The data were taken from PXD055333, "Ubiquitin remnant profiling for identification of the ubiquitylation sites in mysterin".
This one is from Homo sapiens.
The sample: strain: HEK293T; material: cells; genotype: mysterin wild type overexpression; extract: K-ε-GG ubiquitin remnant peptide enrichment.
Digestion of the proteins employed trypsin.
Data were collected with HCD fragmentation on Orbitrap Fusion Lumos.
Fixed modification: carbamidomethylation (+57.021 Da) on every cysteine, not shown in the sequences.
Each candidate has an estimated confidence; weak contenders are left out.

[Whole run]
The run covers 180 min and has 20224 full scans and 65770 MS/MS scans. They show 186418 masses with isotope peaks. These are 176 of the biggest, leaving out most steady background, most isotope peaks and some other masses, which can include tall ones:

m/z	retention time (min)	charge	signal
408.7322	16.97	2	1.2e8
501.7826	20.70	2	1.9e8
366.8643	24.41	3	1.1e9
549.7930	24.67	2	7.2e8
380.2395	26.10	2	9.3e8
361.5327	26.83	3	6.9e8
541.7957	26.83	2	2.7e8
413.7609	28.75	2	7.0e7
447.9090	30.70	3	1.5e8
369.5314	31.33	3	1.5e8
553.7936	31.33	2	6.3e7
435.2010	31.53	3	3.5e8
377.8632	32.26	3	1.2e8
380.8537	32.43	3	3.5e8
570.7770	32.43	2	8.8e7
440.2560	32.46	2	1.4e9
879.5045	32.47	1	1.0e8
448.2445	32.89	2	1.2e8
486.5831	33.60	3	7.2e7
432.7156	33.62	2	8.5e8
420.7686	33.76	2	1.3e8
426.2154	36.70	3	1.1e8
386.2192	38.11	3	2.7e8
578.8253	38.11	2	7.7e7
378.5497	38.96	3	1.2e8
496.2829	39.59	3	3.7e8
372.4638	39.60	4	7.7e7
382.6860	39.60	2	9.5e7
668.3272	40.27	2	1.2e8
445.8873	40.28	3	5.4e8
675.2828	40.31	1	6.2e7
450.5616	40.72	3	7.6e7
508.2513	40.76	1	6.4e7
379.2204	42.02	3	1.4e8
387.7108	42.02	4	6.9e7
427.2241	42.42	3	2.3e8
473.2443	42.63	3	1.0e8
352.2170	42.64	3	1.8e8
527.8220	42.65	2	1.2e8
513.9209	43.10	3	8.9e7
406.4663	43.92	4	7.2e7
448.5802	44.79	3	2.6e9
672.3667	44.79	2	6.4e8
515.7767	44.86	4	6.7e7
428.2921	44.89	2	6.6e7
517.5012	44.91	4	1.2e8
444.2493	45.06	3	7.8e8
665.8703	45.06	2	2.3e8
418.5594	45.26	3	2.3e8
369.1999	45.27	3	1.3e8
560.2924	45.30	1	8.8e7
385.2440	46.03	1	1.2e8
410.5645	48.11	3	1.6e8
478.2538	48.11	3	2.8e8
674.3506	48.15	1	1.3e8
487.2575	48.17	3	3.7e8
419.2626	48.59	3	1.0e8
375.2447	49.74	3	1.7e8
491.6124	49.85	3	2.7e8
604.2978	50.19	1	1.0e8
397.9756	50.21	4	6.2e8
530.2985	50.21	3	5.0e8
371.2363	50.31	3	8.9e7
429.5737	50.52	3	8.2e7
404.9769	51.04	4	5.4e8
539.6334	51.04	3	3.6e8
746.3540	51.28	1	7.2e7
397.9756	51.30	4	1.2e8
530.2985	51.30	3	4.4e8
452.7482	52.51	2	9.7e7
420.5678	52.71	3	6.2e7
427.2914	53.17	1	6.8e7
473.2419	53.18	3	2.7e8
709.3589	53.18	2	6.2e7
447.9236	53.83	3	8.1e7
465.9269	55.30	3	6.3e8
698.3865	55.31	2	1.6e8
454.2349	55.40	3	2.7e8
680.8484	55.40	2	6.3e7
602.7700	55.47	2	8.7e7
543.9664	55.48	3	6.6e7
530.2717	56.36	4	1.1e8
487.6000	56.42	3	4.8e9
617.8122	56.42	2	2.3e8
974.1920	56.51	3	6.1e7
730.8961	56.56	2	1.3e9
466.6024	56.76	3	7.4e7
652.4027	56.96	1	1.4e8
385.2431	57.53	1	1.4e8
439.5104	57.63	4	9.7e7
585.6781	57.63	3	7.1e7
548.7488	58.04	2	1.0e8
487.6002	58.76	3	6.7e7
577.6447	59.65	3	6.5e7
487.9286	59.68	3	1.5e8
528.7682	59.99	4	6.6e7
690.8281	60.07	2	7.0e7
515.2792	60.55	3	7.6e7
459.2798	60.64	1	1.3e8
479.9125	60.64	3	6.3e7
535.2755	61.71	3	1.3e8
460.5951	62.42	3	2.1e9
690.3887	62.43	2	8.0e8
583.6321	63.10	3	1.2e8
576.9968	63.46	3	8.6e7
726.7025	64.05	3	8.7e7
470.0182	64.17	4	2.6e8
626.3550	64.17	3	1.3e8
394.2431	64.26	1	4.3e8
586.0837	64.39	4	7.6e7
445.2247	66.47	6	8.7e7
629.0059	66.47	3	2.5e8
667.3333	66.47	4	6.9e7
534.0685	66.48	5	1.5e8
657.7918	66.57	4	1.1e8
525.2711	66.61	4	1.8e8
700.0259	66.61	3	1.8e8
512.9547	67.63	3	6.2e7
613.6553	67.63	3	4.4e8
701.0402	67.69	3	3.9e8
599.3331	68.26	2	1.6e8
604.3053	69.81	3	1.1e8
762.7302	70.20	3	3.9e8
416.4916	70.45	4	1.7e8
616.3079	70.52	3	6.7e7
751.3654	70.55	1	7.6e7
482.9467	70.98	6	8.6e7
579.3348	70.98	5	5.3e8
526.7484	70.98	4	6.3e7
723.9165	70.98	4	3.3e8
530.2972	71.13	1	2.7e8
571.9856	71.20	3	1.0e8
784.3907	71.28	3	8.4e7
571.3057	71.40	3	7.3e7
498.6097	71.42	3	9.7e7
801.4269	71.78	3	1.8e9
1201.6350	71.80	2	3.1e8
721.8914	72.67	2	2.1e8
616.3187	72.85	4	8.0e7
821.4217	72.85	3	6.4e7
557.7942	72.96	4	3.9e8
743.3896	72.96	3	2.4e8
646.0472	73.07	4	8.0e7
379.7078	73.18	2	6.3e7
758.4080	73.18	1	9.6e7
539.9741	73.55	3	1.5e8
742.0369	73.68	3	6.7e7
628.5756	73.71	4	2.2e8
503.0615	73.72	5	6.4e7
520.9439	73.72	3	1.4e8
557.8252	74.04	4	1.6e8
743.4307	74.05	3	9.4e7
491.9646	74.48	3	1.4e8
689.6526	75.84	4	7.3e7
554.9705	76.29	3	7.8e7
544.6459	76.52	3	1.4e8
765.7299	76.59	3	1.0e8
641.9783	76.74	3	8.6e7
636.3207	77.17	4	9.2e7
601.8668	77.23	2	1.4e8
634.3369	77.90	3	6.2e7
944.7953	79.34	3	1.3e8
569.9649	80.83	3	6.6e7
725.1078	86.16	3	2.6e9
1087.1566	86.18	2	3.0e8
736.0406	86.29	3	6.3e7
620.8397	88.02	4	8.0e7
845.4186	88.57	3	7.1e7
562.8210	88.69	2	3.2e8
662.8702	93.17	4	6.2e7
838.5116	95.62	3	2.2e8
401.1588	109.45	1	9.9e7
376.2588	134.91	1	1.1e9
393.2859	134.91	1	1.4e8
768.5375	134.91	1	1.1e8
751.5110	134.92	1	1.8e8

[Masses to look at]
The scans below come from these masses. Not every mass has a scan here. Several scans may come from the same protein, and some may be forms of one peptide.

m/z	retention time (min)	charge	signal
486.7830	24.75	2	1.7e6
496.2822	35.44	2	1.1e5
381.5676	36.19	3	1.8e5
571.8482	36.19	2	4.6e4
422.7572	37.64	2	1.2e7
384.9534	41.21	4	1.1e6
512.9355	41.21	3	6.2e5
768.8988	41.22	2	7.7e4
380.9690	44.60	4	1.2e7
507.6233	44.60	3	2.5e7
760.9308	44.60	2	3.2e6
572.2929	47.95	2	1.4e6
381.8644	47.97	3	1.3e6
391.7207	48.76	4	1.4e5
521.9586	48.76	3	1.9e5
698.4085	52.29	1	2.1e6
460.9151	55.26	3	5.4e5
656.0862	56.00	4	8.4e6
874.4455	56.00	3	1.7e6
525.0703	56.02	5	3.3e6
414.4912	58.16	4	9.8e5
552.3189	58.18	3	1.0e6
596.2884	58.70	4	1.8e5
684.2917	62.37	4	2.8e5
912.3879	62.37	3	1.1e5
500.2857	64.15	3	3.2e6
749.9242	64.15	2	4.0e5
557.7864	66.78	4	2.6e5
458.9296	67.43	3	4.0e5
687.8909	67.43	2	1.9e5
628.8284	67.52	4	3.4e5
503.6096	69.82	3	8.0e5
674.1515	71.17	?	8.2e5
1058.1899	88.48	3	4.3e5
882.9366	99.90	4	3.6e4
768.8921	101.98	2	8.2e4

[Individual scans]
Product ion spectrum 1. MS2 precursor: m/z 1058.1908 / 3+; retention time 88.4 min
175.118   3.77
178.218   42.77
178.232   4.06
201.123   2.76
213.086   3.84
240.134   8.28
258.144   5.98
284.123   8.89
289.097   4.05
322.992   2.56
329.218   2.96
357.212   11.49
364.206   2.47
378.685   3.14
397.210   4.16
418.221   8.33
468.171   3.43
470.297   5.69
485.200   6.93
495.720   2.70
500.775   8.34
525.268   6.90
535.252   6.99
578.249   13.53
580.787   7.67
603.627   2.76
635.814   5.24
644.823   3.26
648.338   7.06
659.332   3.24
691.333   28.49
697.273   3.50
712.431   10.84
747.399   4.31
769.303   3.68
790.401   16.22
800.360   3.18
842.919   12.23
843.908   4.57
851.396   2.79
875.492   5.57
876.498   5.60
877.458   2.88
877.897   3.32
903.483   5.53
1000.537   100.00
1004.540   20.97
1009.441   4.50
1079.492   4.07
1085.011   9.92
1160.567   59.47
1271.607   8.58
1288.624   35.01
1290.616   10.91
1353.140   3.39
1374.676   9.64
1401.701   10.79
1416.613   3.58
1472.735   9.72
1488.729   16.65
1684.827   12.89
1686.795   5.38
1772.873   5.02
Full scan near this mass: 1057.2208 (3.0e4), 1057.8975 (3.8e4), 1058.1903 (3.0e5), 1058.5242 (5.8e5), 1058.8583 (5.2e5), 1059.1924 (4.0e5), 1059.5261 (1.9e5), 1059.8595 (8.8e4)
Interpreted peaks: {"175.12": "y1", "418.22": "y3", "578.25": "y4", "691.33": "y5", "790.40": "y6", "903.48": "y7", "1000.54": "y8", "500.78": "y8²⁺", "1160.57": "y9", "580.79": "y9²⁺", "1288.62": "y10", "644.82": "y10²⁺", "1401.70": "y11", "1472.74": "y12", "1684.83": "y14", "842.92": "y14²⁺", "1085.01": "y19²⁺", "258.14": "b3", "357.21": "b4", "470.30": "b5", "712.43": "b6", "875.49": "b7", "1004.54": "b8", "1374.68": "b12", "1488.73": "b13", "1271.61": "y10-NH3", "240.13": "b3-H2O", "329.22": "a4", "201.12": "internal SI", "213.09": "internal PD", "284.12": "internal PDA", "289.10": "internal QC", "397.21": "internal PDAL", "485.20": "internal PDSAN", "525.27": "internal PDALQ", "535.25": "internal K[GG]YE", "876.50": "b7+i"}
Hits:
1. GSIVLK[GG]YEPDSANPDALQCPIVLCGWR: confident, 99%

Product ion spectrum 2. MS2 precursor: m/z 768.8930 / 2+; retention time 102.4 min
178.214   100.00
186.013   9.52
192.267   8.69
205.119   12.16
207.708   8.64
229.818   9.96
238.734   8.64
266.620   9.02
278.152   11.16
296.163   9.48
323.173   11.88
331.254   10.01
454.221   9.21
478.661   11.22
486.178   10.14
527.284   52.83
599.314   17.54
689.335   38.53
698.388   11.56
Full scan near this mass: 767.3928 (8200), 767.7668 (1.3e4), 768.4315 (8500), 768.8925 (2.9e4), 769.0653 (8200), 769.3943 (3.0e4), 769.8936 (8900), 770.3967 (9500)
Interpreted peaks: none made
Hits: unknown

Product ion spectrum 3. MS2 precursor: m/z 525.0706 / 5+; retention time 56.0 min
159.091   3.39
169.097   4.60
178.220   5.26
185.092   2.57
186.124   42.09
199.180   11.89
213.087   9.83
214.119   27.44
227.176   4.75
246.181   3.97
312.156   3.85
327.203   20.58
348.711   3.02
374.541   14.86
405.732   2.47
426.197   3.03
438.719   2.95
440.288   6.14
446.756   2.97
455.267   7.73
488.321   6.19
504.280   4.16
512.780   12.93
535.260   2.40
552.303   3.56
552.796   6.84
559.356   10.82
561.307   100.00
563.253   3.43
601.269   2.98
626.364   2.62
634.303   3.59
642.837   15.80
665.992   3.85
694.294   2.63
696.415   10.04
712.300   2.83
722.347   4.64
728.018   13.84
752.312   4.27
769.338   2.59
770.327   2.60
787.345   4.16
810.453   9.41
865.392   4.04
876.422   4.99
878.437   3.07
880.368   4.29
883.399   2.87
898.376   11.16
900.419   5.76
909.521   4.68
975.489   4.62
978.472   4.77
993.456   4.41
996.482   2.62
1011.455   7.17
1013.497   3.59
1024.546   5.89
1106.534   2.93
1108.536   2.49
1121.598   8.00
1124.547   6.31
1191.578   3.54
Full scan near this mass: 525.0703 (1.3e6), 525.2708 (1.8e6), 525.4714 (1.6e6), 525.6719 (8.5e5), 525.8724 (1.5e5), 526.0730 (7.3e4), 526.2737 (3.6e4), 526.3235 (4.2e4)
Interpreted peaks: {"246.18": "y2", "488.32": "y3", "559.36": "y4", "696.42": "y5", "348.71": "y5²⁺", "810.45": "y6", "405.73": "y6²⁺", "909.52": "y7", "455.27": "y7²⁺", "1024.55": "y8", "512.78": "y8²⁺", "1121.60": "y9", "561.31": "y9²⁺", "374.54": "y9³⁺", "642.84": "y10²⁺", "665.99": "y17³⁺", "728.02": "y18³⁺", "214.12": "b2", "327.20": "b3", "440.29": "b4", "626.36": "b5", "446.76": "y7-NH3²⁺", "552.30": "y9-H2O²⁺", "552.80": "y9-NH3²⁺", "1191.58": "b11-H2O", "186.12": "a2", "185.09": "internal PD-CO", "199.18": "internal II-CO", "213.09": "internal PD", "227.18": "internal II", "312.16": "internal PDV", "426.20": "internal PDVN", "563.25": "internal PDVNH", "159.09": "W immonium"}
Hits:
1. NVIIWGNHSSTQYPDVNHAK[GG]VK: confident, 98%

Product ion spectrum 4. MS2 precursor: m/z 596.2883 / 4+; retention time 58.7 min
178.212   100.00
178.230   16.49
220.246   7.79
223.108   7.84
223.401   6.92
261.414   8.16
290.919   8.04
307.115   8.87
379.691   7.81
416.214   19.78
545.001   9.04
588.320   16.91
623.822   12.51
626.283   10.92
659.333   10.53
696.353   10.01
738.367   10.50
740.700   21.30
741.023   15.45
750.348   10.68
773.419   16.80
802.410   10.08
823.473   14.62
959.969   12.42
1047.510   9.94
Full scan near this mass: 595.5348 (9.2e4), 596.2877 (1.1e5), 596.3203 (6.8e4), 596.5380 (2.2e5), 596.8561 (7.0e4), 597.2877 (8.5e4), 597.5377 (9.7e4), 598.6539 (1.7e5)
Interpreted peaks: {"416.21": "y4", "623.82": "y10²⁺", "802.41": "y13²⁺", "959.97": "y15²⁺"}
Hits:
1. YDGKWEVEEMK[GG]ESKLPGDK: tentative, 40%
2. YDGKWEVEEMKESK[GG]LPGDK: doubtful, 20%
Too few site-determining ions to place the modification firmly.

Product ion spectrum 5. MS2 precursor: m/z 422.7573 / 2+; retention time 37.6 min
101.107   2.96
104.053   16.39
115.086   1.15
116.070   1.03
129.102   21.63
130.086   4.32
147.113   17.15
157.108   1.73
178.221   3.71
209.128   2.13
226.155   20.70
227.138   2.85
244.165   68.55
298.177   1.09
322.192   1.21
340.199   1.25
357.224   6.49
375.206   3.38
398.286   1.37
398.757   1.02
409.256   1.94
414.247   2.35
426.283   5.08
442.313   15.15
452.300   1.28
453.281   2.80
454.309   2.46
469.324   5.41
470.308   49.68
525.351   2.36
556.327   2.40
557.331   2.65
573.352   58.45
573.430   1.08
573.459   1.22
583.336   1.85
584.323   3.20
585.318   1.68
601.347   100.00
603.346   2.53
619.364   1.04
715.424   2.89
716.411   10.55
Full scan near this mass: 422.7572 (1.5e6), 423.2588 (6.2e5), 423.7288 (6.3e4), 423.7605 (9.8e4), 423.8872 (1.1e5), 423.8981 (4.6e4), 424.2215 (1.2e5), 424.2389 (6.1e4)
Interpreted peaks: {"147.11": "y1", "244.17": "y2", "375.21": "y3", "357.22": "b3", "470.31": "b4", "601.35": "b5", "129.10": "y1-H2O", "130.09": "y1-NH3", "226.16": "y2-H2O", "227.14": "y2-NH3", "340.20": "b3-NH3", "452.30": "b4-H2O", "453.28": "b4-NH3", "583.34": "b5-H2O", "584.32": "b5-NH3", "442.31": "a4", "573.35": "a5", "414.25": "prec-NH3²⁺", "101.11": "K immonium", "104.05": "M immonium"}
Hits:
1. RVTIMPK: confident, 99%

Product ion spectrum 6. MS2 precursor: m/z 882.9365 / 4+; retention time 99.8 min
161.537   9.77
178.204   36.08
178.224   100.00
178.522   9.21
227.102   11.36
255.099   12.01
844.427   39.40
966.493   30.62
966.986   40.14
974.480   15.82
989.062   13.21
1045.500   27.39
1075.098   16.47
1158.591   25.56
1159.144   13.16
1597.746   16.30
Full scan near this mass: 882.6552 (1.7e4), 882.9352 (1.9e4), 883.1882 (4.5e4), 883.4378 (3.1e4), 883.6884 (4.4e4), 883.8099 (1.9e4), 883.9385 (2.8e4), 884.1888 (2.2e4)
Interpreted peaks: {"974.48": "y7", "1045.50": "y8", "1158.59": "y9", "844.43": "y14²⁺", "966.49": "y16²⁺", "1597.75": "b14", "966.99": "y16²⁺+i"}
Hits:
1. TTQLIEMLHADMNVPFPEGFVIANDVDNK[GG]R: tentative, 60%

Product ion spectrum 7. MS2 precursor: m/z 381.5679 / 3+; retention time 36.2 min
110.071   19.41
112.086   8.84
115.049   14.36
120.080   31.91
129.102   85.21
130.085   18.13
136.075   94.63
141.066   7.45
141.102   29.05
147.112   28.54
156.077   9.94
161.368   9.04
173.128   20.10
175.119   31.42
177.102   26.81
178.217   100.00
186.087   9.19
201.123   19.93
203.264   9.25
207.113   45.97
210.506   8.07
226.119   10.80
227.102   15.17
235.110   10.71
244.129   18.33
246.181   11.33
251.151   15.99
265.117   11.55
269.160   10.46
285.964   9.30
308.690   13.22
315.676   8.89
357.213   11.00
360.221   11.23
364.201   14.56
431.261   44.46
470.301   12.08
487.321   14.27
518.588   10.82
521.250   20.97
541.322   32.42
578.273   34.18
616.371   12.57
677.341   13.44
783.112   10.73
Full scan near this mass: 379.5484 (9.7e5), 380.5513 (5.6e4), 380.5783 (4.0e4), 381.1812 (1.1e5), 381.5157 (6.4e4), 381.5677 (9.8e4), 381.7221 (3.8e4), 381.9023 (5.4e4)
Interpreted peaks: {"147.11": "y1", "246.18": "y2", "360.22": "y3", "431.26": "y4", "244.13": "b2", "357.21": "b3", "470.30": "b4", "129.10": "y1-H2O", "130.09": "y1-NH3", "226.12": "b2-H2O", "227.10": "b2-NH3"}
Hits:
1. KDLLK[GG]ANVK: confident, 99%

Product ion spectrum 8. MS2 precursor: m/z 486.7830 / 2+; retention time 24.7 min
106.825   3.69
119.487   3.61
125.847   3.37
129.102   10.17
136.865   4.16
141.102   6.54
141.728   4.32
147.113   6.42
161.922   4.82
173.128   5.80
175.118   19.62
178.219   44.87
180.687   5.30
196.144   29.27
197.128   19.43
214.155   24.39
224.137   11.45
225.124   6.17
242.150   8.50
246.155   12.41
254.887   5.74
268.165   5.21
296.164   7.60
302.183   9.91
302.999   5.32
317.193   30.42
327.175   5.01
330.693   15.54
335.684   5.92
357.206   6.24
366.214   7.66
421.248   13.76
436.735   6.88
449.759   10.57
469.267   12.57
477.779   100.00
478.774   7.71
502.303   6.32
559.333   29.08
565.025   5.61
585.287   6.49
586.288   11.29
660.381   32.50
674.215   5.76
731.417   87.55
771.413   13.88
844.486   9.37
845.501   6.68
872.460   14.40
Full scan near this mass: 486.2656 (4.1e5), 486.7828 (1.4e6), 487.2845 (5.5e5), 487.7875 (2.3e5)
Interpreted peaks: {"175.12": "y1", "246.16": "y2", "317.19": "y3", "559.33": "y4", "660.38": "y5", "330.69": "y5²⁺", "731.42": "y6", "366.21": "y6²⁺", "242.15": "b2", "357.21": "y6-H2O²⁺", "224.14": "b2-H2O", "225.12": "b2-NH3", "296.16": "b3-NH3", "214.16": "a2", "477.78": "prec-H2O²⁺"}
Hits:
1. QLATK[GG]AAR: confident, 99%

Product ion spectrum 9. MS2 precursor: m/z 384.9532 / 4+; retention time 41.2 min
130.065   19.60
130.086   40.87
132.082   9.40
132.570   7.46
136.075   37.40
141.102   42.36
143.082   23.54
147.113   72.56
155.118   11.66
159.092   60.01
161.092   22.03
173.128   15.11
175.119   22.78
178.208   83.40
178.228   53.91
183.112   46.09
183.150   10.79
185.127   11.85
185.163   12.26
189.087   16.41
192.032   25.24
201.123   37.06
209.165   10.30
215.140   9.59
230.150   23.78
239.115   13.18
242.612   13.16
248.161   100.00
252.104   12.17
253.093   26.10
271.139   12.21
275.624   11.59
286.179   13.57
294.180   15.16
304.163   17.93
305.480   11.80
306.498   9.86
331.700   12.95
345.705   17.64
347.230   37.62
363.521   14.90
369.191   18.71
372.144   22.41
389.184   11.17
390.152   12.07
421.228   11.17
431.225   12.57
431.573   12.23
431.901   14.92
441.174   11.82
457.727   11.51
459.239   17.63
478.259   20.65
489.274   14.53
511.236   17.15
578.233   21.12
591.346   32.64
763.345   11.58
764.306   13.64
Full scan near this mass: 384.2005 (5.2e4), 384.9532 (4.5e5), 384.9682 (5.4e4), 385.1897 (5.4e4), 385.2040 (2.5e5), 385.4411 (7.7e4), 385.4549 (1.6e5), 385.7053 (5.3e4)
Interpreted peaks: {"147.11": "y1", "248.16": "y2", "347.23": "y3", "189.09": "b2", "441.17": "b4", "578.23": "b5", "764.31": "b6", "130.09": "y1-NH3", "230.15": "y2-H2O", "161.09": "a2", "390.15": "internal HDH", "159.09": "W immonium"}
Hits:
1. STHDHWK[GG]ALVTK: confident, 99%

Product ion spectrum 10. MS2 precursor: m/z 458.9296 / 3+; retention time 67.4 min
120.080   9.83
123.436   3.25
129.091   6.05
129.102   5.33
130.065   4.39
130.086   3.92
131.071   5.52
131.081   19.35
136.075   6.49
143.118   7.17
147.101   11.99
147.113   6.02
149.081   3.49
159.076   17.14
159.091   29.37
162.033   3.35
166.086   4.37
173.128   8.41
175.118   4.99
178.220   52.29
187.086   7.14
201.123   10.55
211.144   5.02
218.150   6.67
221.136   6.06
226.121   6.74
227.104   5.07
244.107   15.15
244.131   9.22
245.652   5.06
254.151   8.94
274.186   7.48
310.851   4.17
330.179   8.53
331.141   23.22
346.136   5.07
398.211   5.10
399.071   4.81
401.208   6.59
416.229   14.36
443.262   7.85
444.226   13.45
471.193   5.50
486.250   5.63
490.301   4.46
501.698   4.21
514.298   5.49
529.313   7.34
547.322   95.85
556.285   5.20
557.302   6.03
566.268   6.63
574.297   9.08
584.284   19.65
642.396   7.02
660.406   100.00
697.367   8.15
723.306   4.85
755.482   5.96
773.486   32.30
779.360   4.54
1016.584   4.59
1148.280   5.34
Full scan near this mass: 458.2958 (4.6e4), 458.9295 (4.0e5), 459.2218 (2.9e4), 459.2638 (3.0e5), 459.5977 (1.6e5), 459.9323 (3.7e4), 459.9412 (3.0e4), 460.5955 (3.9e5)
Interpreted peaks: {"147.11": "y1", "218.15": "y2", "547.32": "y4", "660.41": "y5", "773.49": "y6", "1016.58": "y8", "159.08": "b2", "129.10": "y1-H2O", "130.09": "y1-NH3", "201.12": "y2-NH3", "443.26": "y3-NH3", "529.31": "y4-H2O", "642.40": "y5-H2O", "755.48": "y6-H2O", "254.15": "b3-H2O", "584.28": "b6-H2O", "697.37": "b7-H2O", "131.08": "a2", "244.11": "internal GW", "330.18": "internal SK[GG]", "331.14": "internal SGW", "444.23": "internal LSGW", "514.30": "internal LSK[GG]A", "159.09": "W immonium"}
Hits:
1. GTLSGWILSK[GG]AK: confident, 99%

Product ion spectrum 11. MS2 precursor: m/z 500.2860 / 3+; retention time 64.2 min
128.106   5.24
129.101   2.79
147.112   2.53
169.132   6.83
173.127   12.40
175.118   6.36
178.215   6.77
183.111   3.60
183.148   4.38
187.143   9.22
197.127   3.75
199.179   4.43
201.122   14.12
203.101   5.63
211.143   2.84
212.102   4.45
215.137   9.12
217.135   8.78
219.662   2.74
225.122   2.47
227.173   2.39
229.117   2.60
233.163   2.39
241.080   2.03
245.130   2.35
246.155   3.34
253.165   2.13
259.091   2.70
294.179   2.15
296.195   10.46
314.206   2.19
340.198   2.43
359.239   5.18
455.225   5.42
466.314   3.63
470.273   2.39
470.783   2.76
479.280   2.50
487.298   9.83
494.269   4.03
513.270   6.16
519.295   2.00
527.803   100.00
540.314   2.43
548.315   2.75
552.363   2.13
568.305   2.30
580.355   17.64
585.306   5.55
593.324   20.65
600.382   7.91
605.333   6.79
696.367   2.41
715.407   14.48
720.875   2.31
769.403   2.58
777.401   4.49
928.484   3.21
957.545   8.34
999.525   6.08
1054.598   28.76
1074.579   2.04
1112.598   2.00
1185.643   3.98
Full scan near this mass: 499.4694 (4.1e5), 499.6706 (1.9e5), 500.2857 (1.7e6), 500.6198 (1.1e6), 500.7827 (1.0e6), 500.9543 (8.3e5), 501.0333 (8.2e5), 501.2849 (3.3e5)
Interpreted peaks: {"175.12": "y1", "246.16": "y2", "359.24": "y3", "487.30": "y4", "600.38": "y5", "715.41": "y6", "957.55": "y7", "479.28": "y7²⁺", "1054.60": "y8", "527.80": "y8²⁺", "1185.64": "y9", "593.32": "y9²⁺", "201.12": "b2", "314.21": "b3", "470.27": "y4-NH3", "183.11": "b2-H2O", "296.20": "b3-H2O", "173.13": "a2", "187.14": "internal TI-CO", "197.13": "internal TI-H2O", "215.14": "internal TI", "217.14": "internal IM-CO", "229.12": "internal DI", "245.13": "internal IM", "340.20": "internal PK[GG]", "455.23": "internal PK[GG]D", "568.31": "internal PK[GG]DI", "696.37": "internal PK[GG]DIQ"}
Hits:
1. VTIMPK[GG]DIQLAR: confident, 99%

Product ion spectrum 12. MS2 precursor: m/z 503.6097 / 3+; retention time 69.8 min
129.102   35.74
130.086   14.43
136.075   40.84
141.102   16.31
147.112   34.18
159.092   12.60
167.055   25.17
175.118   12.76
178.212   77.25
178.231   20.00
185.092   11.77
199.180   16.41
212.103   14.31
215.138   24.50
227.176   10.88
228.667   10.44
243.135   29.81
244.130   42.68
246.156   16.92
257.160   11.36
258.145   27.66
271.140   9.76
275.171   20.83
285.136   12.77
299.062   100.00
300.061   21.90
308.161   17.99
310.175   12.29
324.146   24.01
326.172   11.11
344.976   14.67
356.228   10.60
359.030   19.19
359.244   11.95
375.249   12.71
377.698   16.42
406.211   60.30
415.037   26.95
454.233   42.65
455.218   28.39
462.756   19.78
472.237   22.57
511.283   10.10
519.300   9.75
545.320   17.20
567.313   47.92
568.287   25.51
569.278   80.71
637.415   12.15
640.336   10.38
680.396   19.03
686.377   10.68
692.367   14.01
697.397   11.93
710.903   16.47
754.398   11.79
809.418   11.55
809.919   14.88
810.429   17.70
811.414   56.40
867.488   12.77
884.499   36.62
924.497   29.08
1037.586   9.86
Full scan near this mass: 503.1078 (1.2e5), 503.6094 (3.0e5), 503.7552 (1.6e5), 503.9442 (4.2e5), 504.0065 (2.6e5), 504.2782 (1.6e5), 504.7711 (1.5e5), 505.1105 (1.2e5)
Interpreted peaks: {"147.11": "y1", "275.17": "y2", "406.21": "y3", "569.28": "y4", "285.14": "y4²⁺", "811.41": "y5", "924.50": "y6", "462.76": "y6²⁺", "1037.59": "y7", "519.30": "y7²⁺", "472.24": "b4", "129.10": "y1-H2O", "130.09": "y1-NH3", "257.16": "y2-H2O", "258.15": "y2-NH3", "212.10": "b2-H2O", "326.17": "b3-NH3", "454.23": "b4-H2O", "455.22": "b4-NH3", "567.31": "b5-H2O", "568.29": "b5-NH3", "680.40": "b6-H2O", "199.18": "internal IL-CO", "215.14": "internal TL", "227.18": "internal IL", "243.14": "internal LE", "356.23": "internal LK[GG]", "136.08": "Y immonium"}
Hits:
1. QTLEILK[GG]YMQK: confident, 99%

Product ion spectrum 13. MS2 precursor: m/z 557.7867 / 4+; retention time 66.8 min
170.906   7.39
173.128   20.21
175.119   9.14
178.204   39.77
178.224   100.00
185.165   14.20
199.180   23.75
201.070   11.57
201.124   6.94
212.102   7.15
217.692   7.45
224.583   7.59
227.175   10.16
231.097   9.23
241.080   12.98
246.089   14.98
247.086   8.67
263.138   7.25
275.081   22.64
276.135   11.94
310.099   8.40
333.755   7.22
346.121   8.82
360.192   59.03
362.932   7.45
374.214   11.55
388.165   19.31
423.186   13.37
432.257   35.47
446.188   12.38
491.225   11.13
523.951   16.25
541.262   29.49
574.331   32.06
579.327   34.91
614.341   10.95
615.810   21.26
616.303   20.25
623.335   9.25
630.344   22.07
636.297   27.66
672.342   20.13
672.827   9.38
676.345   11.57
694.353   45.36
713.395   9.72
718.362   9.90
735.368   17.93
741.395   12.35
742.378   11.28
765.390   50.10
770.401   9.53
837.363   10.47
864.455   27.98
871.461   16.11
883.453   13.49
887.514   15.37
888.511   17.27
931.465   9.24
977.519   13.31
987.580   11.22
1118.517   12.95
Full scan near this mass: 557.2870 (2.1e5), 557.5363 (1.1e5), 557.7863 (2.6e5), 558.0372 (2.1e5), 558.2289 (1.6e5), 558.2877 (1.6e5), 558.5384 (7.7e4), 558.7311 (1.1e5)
Interpreted peaks: {"175.12": "y1", "432.26": "y4", "579.33": "y5", "694.35": "y6", "765.39": "y7", "864.46": "y8", "871.46": "y15²⁺", "275.08": "b2", "388.17": "b3", "676.35": "y6-H2O", "247.09": "a2"}
Hits:
1. NCLVGENHVVK[GG]VADFGLSR: confident, 99%

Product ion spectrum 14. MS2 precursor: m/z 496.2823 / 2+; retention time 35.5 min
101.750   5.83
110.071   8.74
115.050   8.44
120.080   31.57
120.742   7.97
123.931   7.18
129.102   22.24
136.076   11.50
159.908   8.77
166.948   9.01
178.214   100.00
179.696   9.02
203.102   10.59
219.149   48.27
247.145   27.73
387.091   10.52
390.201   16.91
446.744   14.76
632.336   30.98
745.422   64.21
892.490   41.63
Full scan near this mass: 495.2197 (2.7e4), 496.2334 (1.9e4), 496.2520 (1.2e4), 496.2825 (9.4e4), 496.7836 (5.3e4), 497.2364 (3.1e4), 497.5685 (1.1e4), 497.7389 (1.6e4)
Interpreted peaks: {"390.20": "y3", "632.34": "y4", "745.42": "y5", "892.49": "y6", "446.74": "y6²⁺", "247.15": "b2", "129.10": "y1-H2O", "219.15": "a2", "120.08": "F immonium"}
Hits:
1. VFLK[GG]NEK: confident, 98%

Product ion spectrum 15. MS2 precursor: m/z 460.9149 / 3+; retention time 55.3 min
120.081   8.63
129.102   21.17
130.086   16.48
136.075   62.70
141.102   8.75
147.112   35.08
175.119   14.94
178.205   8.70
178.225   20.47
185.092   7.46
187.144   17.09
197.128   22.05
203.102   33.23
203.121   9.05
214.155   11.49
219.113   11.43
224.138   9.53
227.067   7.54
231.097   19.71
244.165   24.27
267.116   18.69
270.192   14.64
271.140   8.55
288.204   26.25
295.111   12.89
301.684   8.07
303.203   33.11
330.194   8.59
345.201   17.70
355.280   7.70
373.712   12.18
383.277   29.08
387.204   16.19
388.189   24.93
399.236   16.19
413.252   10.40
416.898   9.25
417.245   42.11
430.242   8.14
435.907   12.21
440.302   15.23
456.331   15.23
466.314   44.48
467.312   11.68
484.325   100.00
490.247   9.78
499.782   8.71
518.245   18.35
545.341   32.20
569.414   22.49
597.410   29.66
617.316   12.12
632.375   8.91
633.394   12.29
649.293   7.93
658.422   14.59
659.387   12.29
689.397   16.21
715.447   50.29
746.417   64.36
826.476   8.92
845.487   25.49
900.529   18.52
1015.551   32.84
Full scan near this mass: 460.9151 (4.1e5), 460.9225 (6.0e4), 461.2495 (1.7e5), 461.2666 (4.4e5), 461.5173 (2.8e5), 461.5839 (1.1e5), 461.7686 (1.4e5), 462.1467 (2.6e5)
Interpreted peaks: {"175.12": "y1", "288.20": "y2", "417.25": "y3", "659.39": "y4", "330.19": "y4²⁺", "746.42": "y5", "373.71": "y5²⁺", "845.49": "y6", "270.19": "y2-H2O", "399.24": "y3-H2O", "224.14": "b2-H2O", "387.20": "b3-H2O", "388.19": "b3-NH3", "518.25": "b4-H2O", "617.32": "b5-H2O", "214.16": "a2", "136.08": "Y immonium"}
Hits:
1. QLYMVSK[GG]ELR: confident, 99%

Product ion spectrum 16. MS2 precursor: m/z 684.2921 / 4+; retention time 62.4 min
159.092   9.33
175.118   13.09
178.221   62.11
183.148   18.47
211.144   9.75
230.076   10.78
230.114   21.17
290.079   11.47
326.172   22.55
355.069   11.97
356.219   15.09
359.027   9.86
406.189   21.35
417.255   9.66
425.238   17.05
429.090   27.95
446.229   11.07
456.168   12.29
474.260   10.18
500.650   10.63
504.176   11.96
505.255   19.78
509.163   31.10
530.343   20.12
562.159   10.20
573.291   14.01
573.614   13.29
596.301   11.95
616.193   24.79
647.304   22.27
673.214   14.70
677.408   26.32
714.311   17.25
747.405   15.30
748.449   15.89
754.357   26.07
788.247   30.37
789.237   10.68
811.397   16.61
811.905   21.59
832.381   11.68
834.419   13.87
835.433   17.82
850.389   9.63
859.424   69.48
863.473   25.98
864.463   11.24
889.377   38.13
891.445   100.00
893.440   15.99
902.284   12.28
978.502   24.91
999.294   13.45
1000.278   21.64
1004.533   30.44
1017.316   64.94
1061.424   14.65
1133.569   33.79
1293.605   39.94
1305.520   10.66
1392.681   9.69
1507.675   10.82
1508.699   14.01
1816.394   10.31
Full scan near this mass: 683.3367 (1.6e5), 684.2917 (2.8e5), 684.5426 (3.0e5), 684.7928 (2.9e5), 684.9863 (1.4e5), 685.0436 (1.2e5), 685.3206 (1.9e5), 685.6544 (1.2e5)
Interpreted peaks: {"175.12": "y1", "406.19": "y3", "505.26": "y4", "747.41": "y5", "834.42": "y6", "891.45": "y7", "446.23": "y7²⁺", "1004.53": "y8", "1133.57": "y9", "1293.61": "y10", "647.30": "y10²⁺", "1392.68": "y11", "1507.68": "y12", "754.36": "y12²⁺", "859.42": "y14²⁺", "573.29": "y14³⁺", "456.17": "b4", "616.19": "b5", "673.21": "b6", "788.25": "b7", "902.28": "b8", "1017.32": "b9", "509.16": "b9²⁺", "999.29": "b9-H2O", "1000.28": "b9-NH3", "500.65": "b9-NH3²⁺", "183.15": "internal PI-CO", "211.14": "internal PI", "230.08": "internal DN", "290.08": "internal CE", "326.17": "internal DPI", "425.24": "internal PIDV", "504.18": "internal DVCE", "714.31": "internal PIDVCE"}
Hits:
1. HTGCCGDNDPIDVCEIGSK[GG]VCAR: confident, 99%

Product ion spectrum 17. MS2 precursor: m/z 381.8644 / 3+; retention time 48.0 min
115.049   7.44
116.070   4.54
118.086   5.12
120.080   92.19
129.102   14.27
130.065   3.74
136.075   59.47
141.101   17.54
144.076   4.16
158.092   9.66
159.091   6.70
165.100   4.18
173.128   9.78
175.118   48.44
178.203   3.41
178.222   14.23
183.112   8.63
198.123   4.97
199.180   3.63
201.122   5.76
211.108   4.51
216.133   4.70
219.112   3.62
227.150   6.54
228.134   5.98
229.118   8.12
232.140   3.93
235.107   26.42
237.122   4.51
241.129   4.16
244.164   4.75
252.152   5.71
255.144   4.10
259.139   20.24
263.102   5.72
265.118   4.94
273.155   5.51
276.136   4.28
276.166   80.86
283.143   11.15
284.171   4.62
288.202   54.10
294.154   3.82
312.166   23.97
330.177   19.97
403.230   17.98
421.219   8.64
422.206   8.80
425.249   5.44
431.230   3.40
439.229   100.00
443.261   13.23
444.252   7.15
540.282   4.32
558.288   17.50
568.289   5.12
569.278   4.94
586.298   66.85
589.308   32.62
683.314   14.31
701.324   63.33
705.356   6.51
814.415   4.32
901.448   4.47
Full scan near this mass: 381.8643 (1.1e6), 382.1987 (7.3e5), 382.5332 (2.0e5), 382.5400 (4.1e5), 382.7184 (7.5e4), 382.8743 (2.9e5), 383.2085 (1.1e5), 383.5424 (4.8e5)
Interpreted peaks: {"175.12": "y1", "276.17": "y2", "439.23": "y3", "586.30": "y4", "701.32": "y5", "814.42": "y6", "901.45": "y7", "330.18": "b2", "443.26": "b3", "558.29": "b4", "705.36": "b5", "158.09": "y1-NH3", "259.14": "y2-NH3", "421.22": "y3-H2O", "422.21": "y3-NH3", "568.29": "y4-H2O", "683.31": "y5-H2O", "312.17": "b2-H2O", "425.25": "b3-H2O", "540.28": "b4-H2O", "173.13": "internal SL-CO", "183.11": "internal SL-H2O", "201.12": "internal SL", "229.12": "internal LD", "235.11": "internal DF-CO", "237.12": "internal YT-CO", "263.10": "internal DF", "265.12": "internal YT", "120.08": "F immonium", "136.08": "Y immonium"}
Hits:
1. K[GG]SLDFYTR: confident, 99%

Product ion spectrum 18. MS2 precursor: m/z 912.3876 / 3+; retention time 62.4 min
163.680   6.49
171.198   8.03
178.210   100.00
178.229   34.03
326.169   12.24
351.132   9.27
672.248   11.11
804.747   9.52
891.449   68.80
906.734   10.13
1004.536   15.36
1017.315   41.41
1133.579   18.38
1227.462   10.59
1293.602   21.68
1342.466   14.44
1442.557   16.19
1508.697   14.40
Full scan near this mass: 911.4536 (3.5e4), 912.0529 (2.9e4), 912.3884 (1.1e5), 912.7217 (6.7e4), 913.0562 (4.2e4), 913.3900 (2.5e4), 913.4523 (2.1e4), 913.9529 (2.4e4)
Interpreted peaks: {"891.45": "y7", "1004.54": "y8", "1133.58": "y9", "1293.60": "y10", "1017.32": "b9", "1227.46": "b11", "1342.47": "b12"}
Hits:
1. HTGCCGDNDPIDVCEIGSK[GG]VCAR picked at isotope +1: fairly confident, 90%

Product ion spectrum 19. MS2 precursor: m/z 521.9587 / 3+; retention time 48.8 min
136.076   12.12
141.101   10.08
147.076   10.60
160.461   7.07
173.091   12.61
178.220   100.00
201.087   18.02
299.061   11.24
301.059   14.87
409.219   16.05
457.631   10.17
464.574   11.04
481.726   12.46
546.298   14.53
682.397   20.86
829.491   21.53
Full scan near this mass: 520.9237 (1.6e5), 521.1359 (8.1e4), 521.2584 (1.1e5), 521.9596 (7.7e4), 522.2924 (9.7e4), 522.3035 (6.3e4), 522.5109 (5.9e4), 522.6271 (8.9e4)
Interpreted peaks: {"546.30": "y3", "829.49": "y6", "682.40": "y11²⁺", "201.09": "b2", "173.09": "a2"}
Hits:
1. AEVANHLAVLEK[GG]R: fairly confident, 90%

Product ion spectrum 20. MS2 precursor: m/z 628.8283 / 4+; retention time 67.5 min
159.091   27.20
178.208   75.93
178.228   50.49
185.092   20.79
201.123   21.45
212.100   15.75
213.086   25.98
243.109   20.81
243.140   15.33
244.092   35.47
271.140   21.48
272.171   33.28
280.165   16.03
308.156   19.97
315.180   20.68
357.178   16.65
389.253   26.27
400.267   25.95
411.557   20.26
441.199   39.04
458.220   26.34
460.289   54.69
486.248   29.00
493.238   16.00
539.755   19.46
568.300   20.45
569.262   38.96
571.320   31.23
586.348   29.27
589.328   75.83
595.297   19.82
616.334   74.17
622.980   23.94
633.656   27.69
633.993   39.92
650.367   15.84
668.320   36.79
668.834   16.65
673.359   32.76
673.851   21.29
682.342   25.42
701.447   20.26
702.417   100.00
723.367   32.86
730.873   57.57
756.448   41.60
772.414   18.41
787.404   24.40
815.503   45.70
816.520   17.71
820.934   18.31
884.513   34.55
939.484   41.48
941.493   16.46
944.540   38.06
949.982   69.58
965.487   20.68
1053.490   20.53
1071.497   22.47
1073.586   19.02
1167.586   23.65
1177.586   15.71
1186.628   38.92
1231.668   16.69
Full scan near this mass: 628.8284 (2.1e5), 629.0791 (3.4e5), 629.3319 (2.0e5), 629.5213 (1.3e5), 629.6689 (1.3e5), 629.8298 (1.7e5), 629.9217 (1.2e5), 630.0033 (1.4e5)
Interpreted peaks: {"272.17": "y2", "400.27": "y3", "586.35": "y4", "756.45": "y6", "884.51": "y7", "1231.67": "y10", "616.33": "y10²⁺", "673.36": "y11²⁺", "730.87": "y12²⁺", "787.40": "y13²⁺", "949.98": "y16²⁺", "633.66": "y16³⁺", "486.25": "b3", "939.48": "b7", "1167.59": "b9", "159.09": "W immonium", "633.99": "y16³⁺+i"}
Hits:
1. GK[GG]WKPPMIDNPSYQGIWKPR: fairly confident, 85%
2. GKWK[GG]PPMIDNPSYQGIWKPR: doubtful, 10%
Too few site-determining ions to place the modification firmly.

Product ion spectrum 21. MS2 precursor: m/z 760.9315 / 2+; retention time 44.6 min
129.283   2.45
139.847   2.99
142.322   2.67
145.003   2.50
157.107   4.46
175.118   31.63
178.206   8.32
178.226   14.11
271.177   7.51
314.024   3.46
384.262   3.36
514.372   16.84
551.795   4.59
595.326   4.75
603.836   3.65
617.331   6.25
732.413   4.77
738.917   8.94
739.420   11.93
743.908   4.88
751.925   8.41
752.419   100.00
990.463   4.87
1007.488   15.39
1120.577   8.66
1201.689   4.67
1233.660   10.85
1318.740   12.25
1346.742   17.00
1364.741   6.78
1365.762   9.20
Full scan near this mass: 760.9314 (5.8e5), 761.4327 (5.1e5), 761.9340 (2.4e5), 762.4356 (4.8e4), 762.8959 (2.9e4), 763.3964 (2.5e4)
Interpreted peaks: {"175.12": "y1", "514.37": "y4", "1201.69": "y9", "1364.74": "y10", "1007.49": "b7", "1120.58": "b8", "1233.66": "b9", "617.33": "b9²⁺", "1346.74": "b10", "157.11": "y1-H2O", "271.18": "y2-NH3", "384.26": "y3-NH3", "990.46": "b7-NH3", "1318.74": "a10", "751.93": "prec-H2O²⁺", "752.42": "prec-NH3²⁺"}
Hits:
1. RYQK[GG]STELLIR: confident, 99%

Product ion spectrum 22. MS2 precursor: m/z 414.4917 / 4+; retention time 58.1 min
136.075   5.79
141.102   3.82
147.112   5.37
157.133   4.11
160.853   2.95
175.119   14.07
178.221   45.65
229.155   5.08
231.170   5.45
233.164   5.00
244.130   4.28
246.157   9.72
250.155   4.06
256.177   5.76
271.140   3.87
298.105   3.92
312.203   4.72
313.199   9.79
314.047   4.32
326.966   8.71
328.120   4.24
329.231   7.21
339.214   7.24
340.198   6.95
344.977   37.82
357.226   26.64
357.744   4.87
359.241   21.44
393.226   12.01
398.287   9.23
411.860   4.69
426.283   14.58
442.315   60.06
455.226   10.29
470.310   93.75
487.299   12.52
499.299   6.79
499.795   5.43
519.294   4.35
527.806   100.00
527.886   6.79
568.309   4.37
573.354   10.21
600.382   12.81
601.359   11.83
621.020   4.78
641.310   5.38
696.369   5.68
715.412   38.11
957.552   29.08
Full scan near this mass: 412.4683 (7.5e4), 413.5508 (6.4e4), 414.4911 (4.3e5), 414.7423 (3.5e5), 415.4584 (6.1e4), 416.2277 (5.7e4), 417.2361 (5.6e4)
Compared with scan 11, the neutral mass is about 156.10 Da heavier. Recurring here: scan 11's y1, y2, y3, y4, y5, y6, y7 and y8²⁺. Moved by the same mass: that scan's b2 to 357.23 (b3 here), b3 to 470.31 (b4 here).
Interpreted peaks: {"175.12": "y1", "246.16": "y2", "359.24": "y3", "487.30": "y4", "600.38": "y5", "715.41": "y6", "957.55": "y7", "527.81": "y8²⁺", "256.18": "b2", "357.23": "b3", "470.31": "b4", "519.29": "y8-NH3²⁺", "339.21": "b3-H2O", "340.20": "b3-NH3", "329.23": "a3", "442.32": "a4", "455.23": "internal PK[GG]D", "568.31": "internal PK[GG]DI", "696.37": "internal PK[GG]DIQ"}
Hits:
1. RVTIMPK[GG]DIQLAR: confident, 99%

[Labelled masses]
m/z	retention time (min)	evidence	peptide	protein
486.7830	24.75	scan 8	QLATK[GG]AAR	H3C15 (or a close relative)
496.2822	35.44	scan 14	VFLK[GG]NEK	PPA1
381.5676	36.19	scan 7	KDLLK[GG]ANVK	MDH1
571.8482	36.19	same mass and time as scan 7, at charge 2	KDLLK[GG]ANVK	MDH1
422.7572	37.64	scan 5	RVTIMPK	H3C15 (or a close relative)
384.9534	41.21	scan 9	STHDHWK[GG]ALVTK	PPA1
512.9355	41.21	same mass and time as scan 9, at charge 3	STHDHWK[GG]ALVTK	PPA1
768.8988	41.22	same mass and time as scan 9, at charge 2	STHDHWK[GG]ALVTK	PPA1
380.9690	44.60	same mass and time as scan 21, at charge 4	RYQK[GG]STELLIR	H3C15 (or a close relative)
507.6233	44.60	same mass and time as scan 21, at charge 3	RYQK[GG]STELLIR	H3C15 (or a close relative)
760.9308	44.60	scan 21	RYQK[GG]STELLIR	H3C15 (or a close relative)
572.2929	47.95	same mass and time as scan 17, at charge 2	K[GG]SLDFYTR	GLO1
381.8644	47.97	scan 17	K[GG]SLDFYTR	GLO1
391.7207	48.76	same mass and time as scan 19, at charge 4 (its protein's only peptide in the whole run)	AEVANHLAVLEK[GG]R	PDE9A (rests on one peptide)
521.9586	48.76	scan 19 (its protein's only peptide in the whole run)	AEVANHLAVLEK[GG]R	PDE9A (rests on one peptide)
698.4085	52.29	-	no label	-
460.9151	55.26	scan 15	QLYMVSK[GG]ELR	NSUN2
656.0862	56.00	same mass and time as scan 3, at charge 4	NVIIWGNHSSTQYPDVNHAK[GG]VK	MDH1
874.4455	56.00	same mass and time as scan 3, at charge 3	NVIIWGNHSSTQYPDVNHAK[GG]VK	MDH1
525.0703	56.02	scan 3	NVIIWGNHSSTQYPDVNHAK[GG]VK	MDH1
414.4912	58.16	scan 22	RVTIMPK[GG]DIQLAR	H3C15 (or a close relative)
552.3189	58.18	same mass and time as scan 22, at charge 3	RVTIMPK[GG]DIQLAR	H3C15 (or a close relative)
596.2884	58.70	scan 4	YDGKWEVEEMK[GG]ESKLPGDK (only a guess)	CANX, if the peptide is right
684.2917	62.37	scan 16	HTGCCGDNDPIDVCEIGSK[GG]VCAR	PPA1
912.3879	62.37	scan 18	HTGCCGDNDPIDVCEIGSK[GG]VCAR picked at isotope +1	PPA1
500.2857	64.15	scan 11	VTIMPK[GG]DIQLAR	H3C15 (or a close relative)
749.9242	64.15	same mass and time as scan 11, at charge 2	VTIMPK[GG]DIQLAR	H3C15 (or a close relative)
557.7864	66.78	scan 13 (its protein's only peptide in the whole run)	NCLVGENHVVK[GG]VADFGLSR	ABL2 (rests on one peptide)
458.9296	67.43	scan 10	GTLSGWILSK[GG]AK	CANX
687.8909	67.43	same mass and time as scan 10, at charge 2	GTLSGWILSK[GG]AK	CANX
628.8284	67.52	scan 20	GK[GG]WKPPMIDNPSYQGIWKPR (site uncertain)	CANX
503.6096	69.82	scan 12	QTLEILK[GG]YMQK	VBP1
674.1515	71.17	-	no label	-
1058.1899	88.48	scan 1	GSIVLK[GG]YEPDSANPDALQCPIVLCGWR	NSUN2
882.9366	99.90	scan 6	TTQLIEMLHADMNVPFPEGFVIANDVDNK[GG]R (uncertain)	NSUN2, if the peptide is right
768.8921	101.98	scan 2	no label	-

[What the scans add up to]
- Scans 1 and 15: 2 peptides of RNA cytosine C(5)-methyltransferase NSUN2 (NSUN2, Q08J23). These scans cover residues 559-568 and 655-681 of its 767 residues. Scan 6 may belong here too.
- Scans 3 and 7: 2 peptides of Malate dehydrogenase, cytoplasmic (MDH1, P40925). These scans cover residues 99-107 and 180-201 of its 334 residues.
- Scans 5, 8, 11, 21 and 22: 5 peptides of Histone H3.2 (H3C15, Q71DI3). These scans cover residues 20-27, 54-64 and 117-129 of its 136 residues. Each could also come from a close relative.
- Scans 9, 14, 16 and 18: 3 peptides of Inorganic pyrophosphatase (PPA1, Q15181). These scans cover residues 19-25, 110-132 and 222-233 of its 289 residues.
- Scans 10 and 20: 2 peptides of Calnexin (CANX, P27824). These scans cover residues 78-89 and 381-400 of its 592 residues. Scan 4 may belong here too.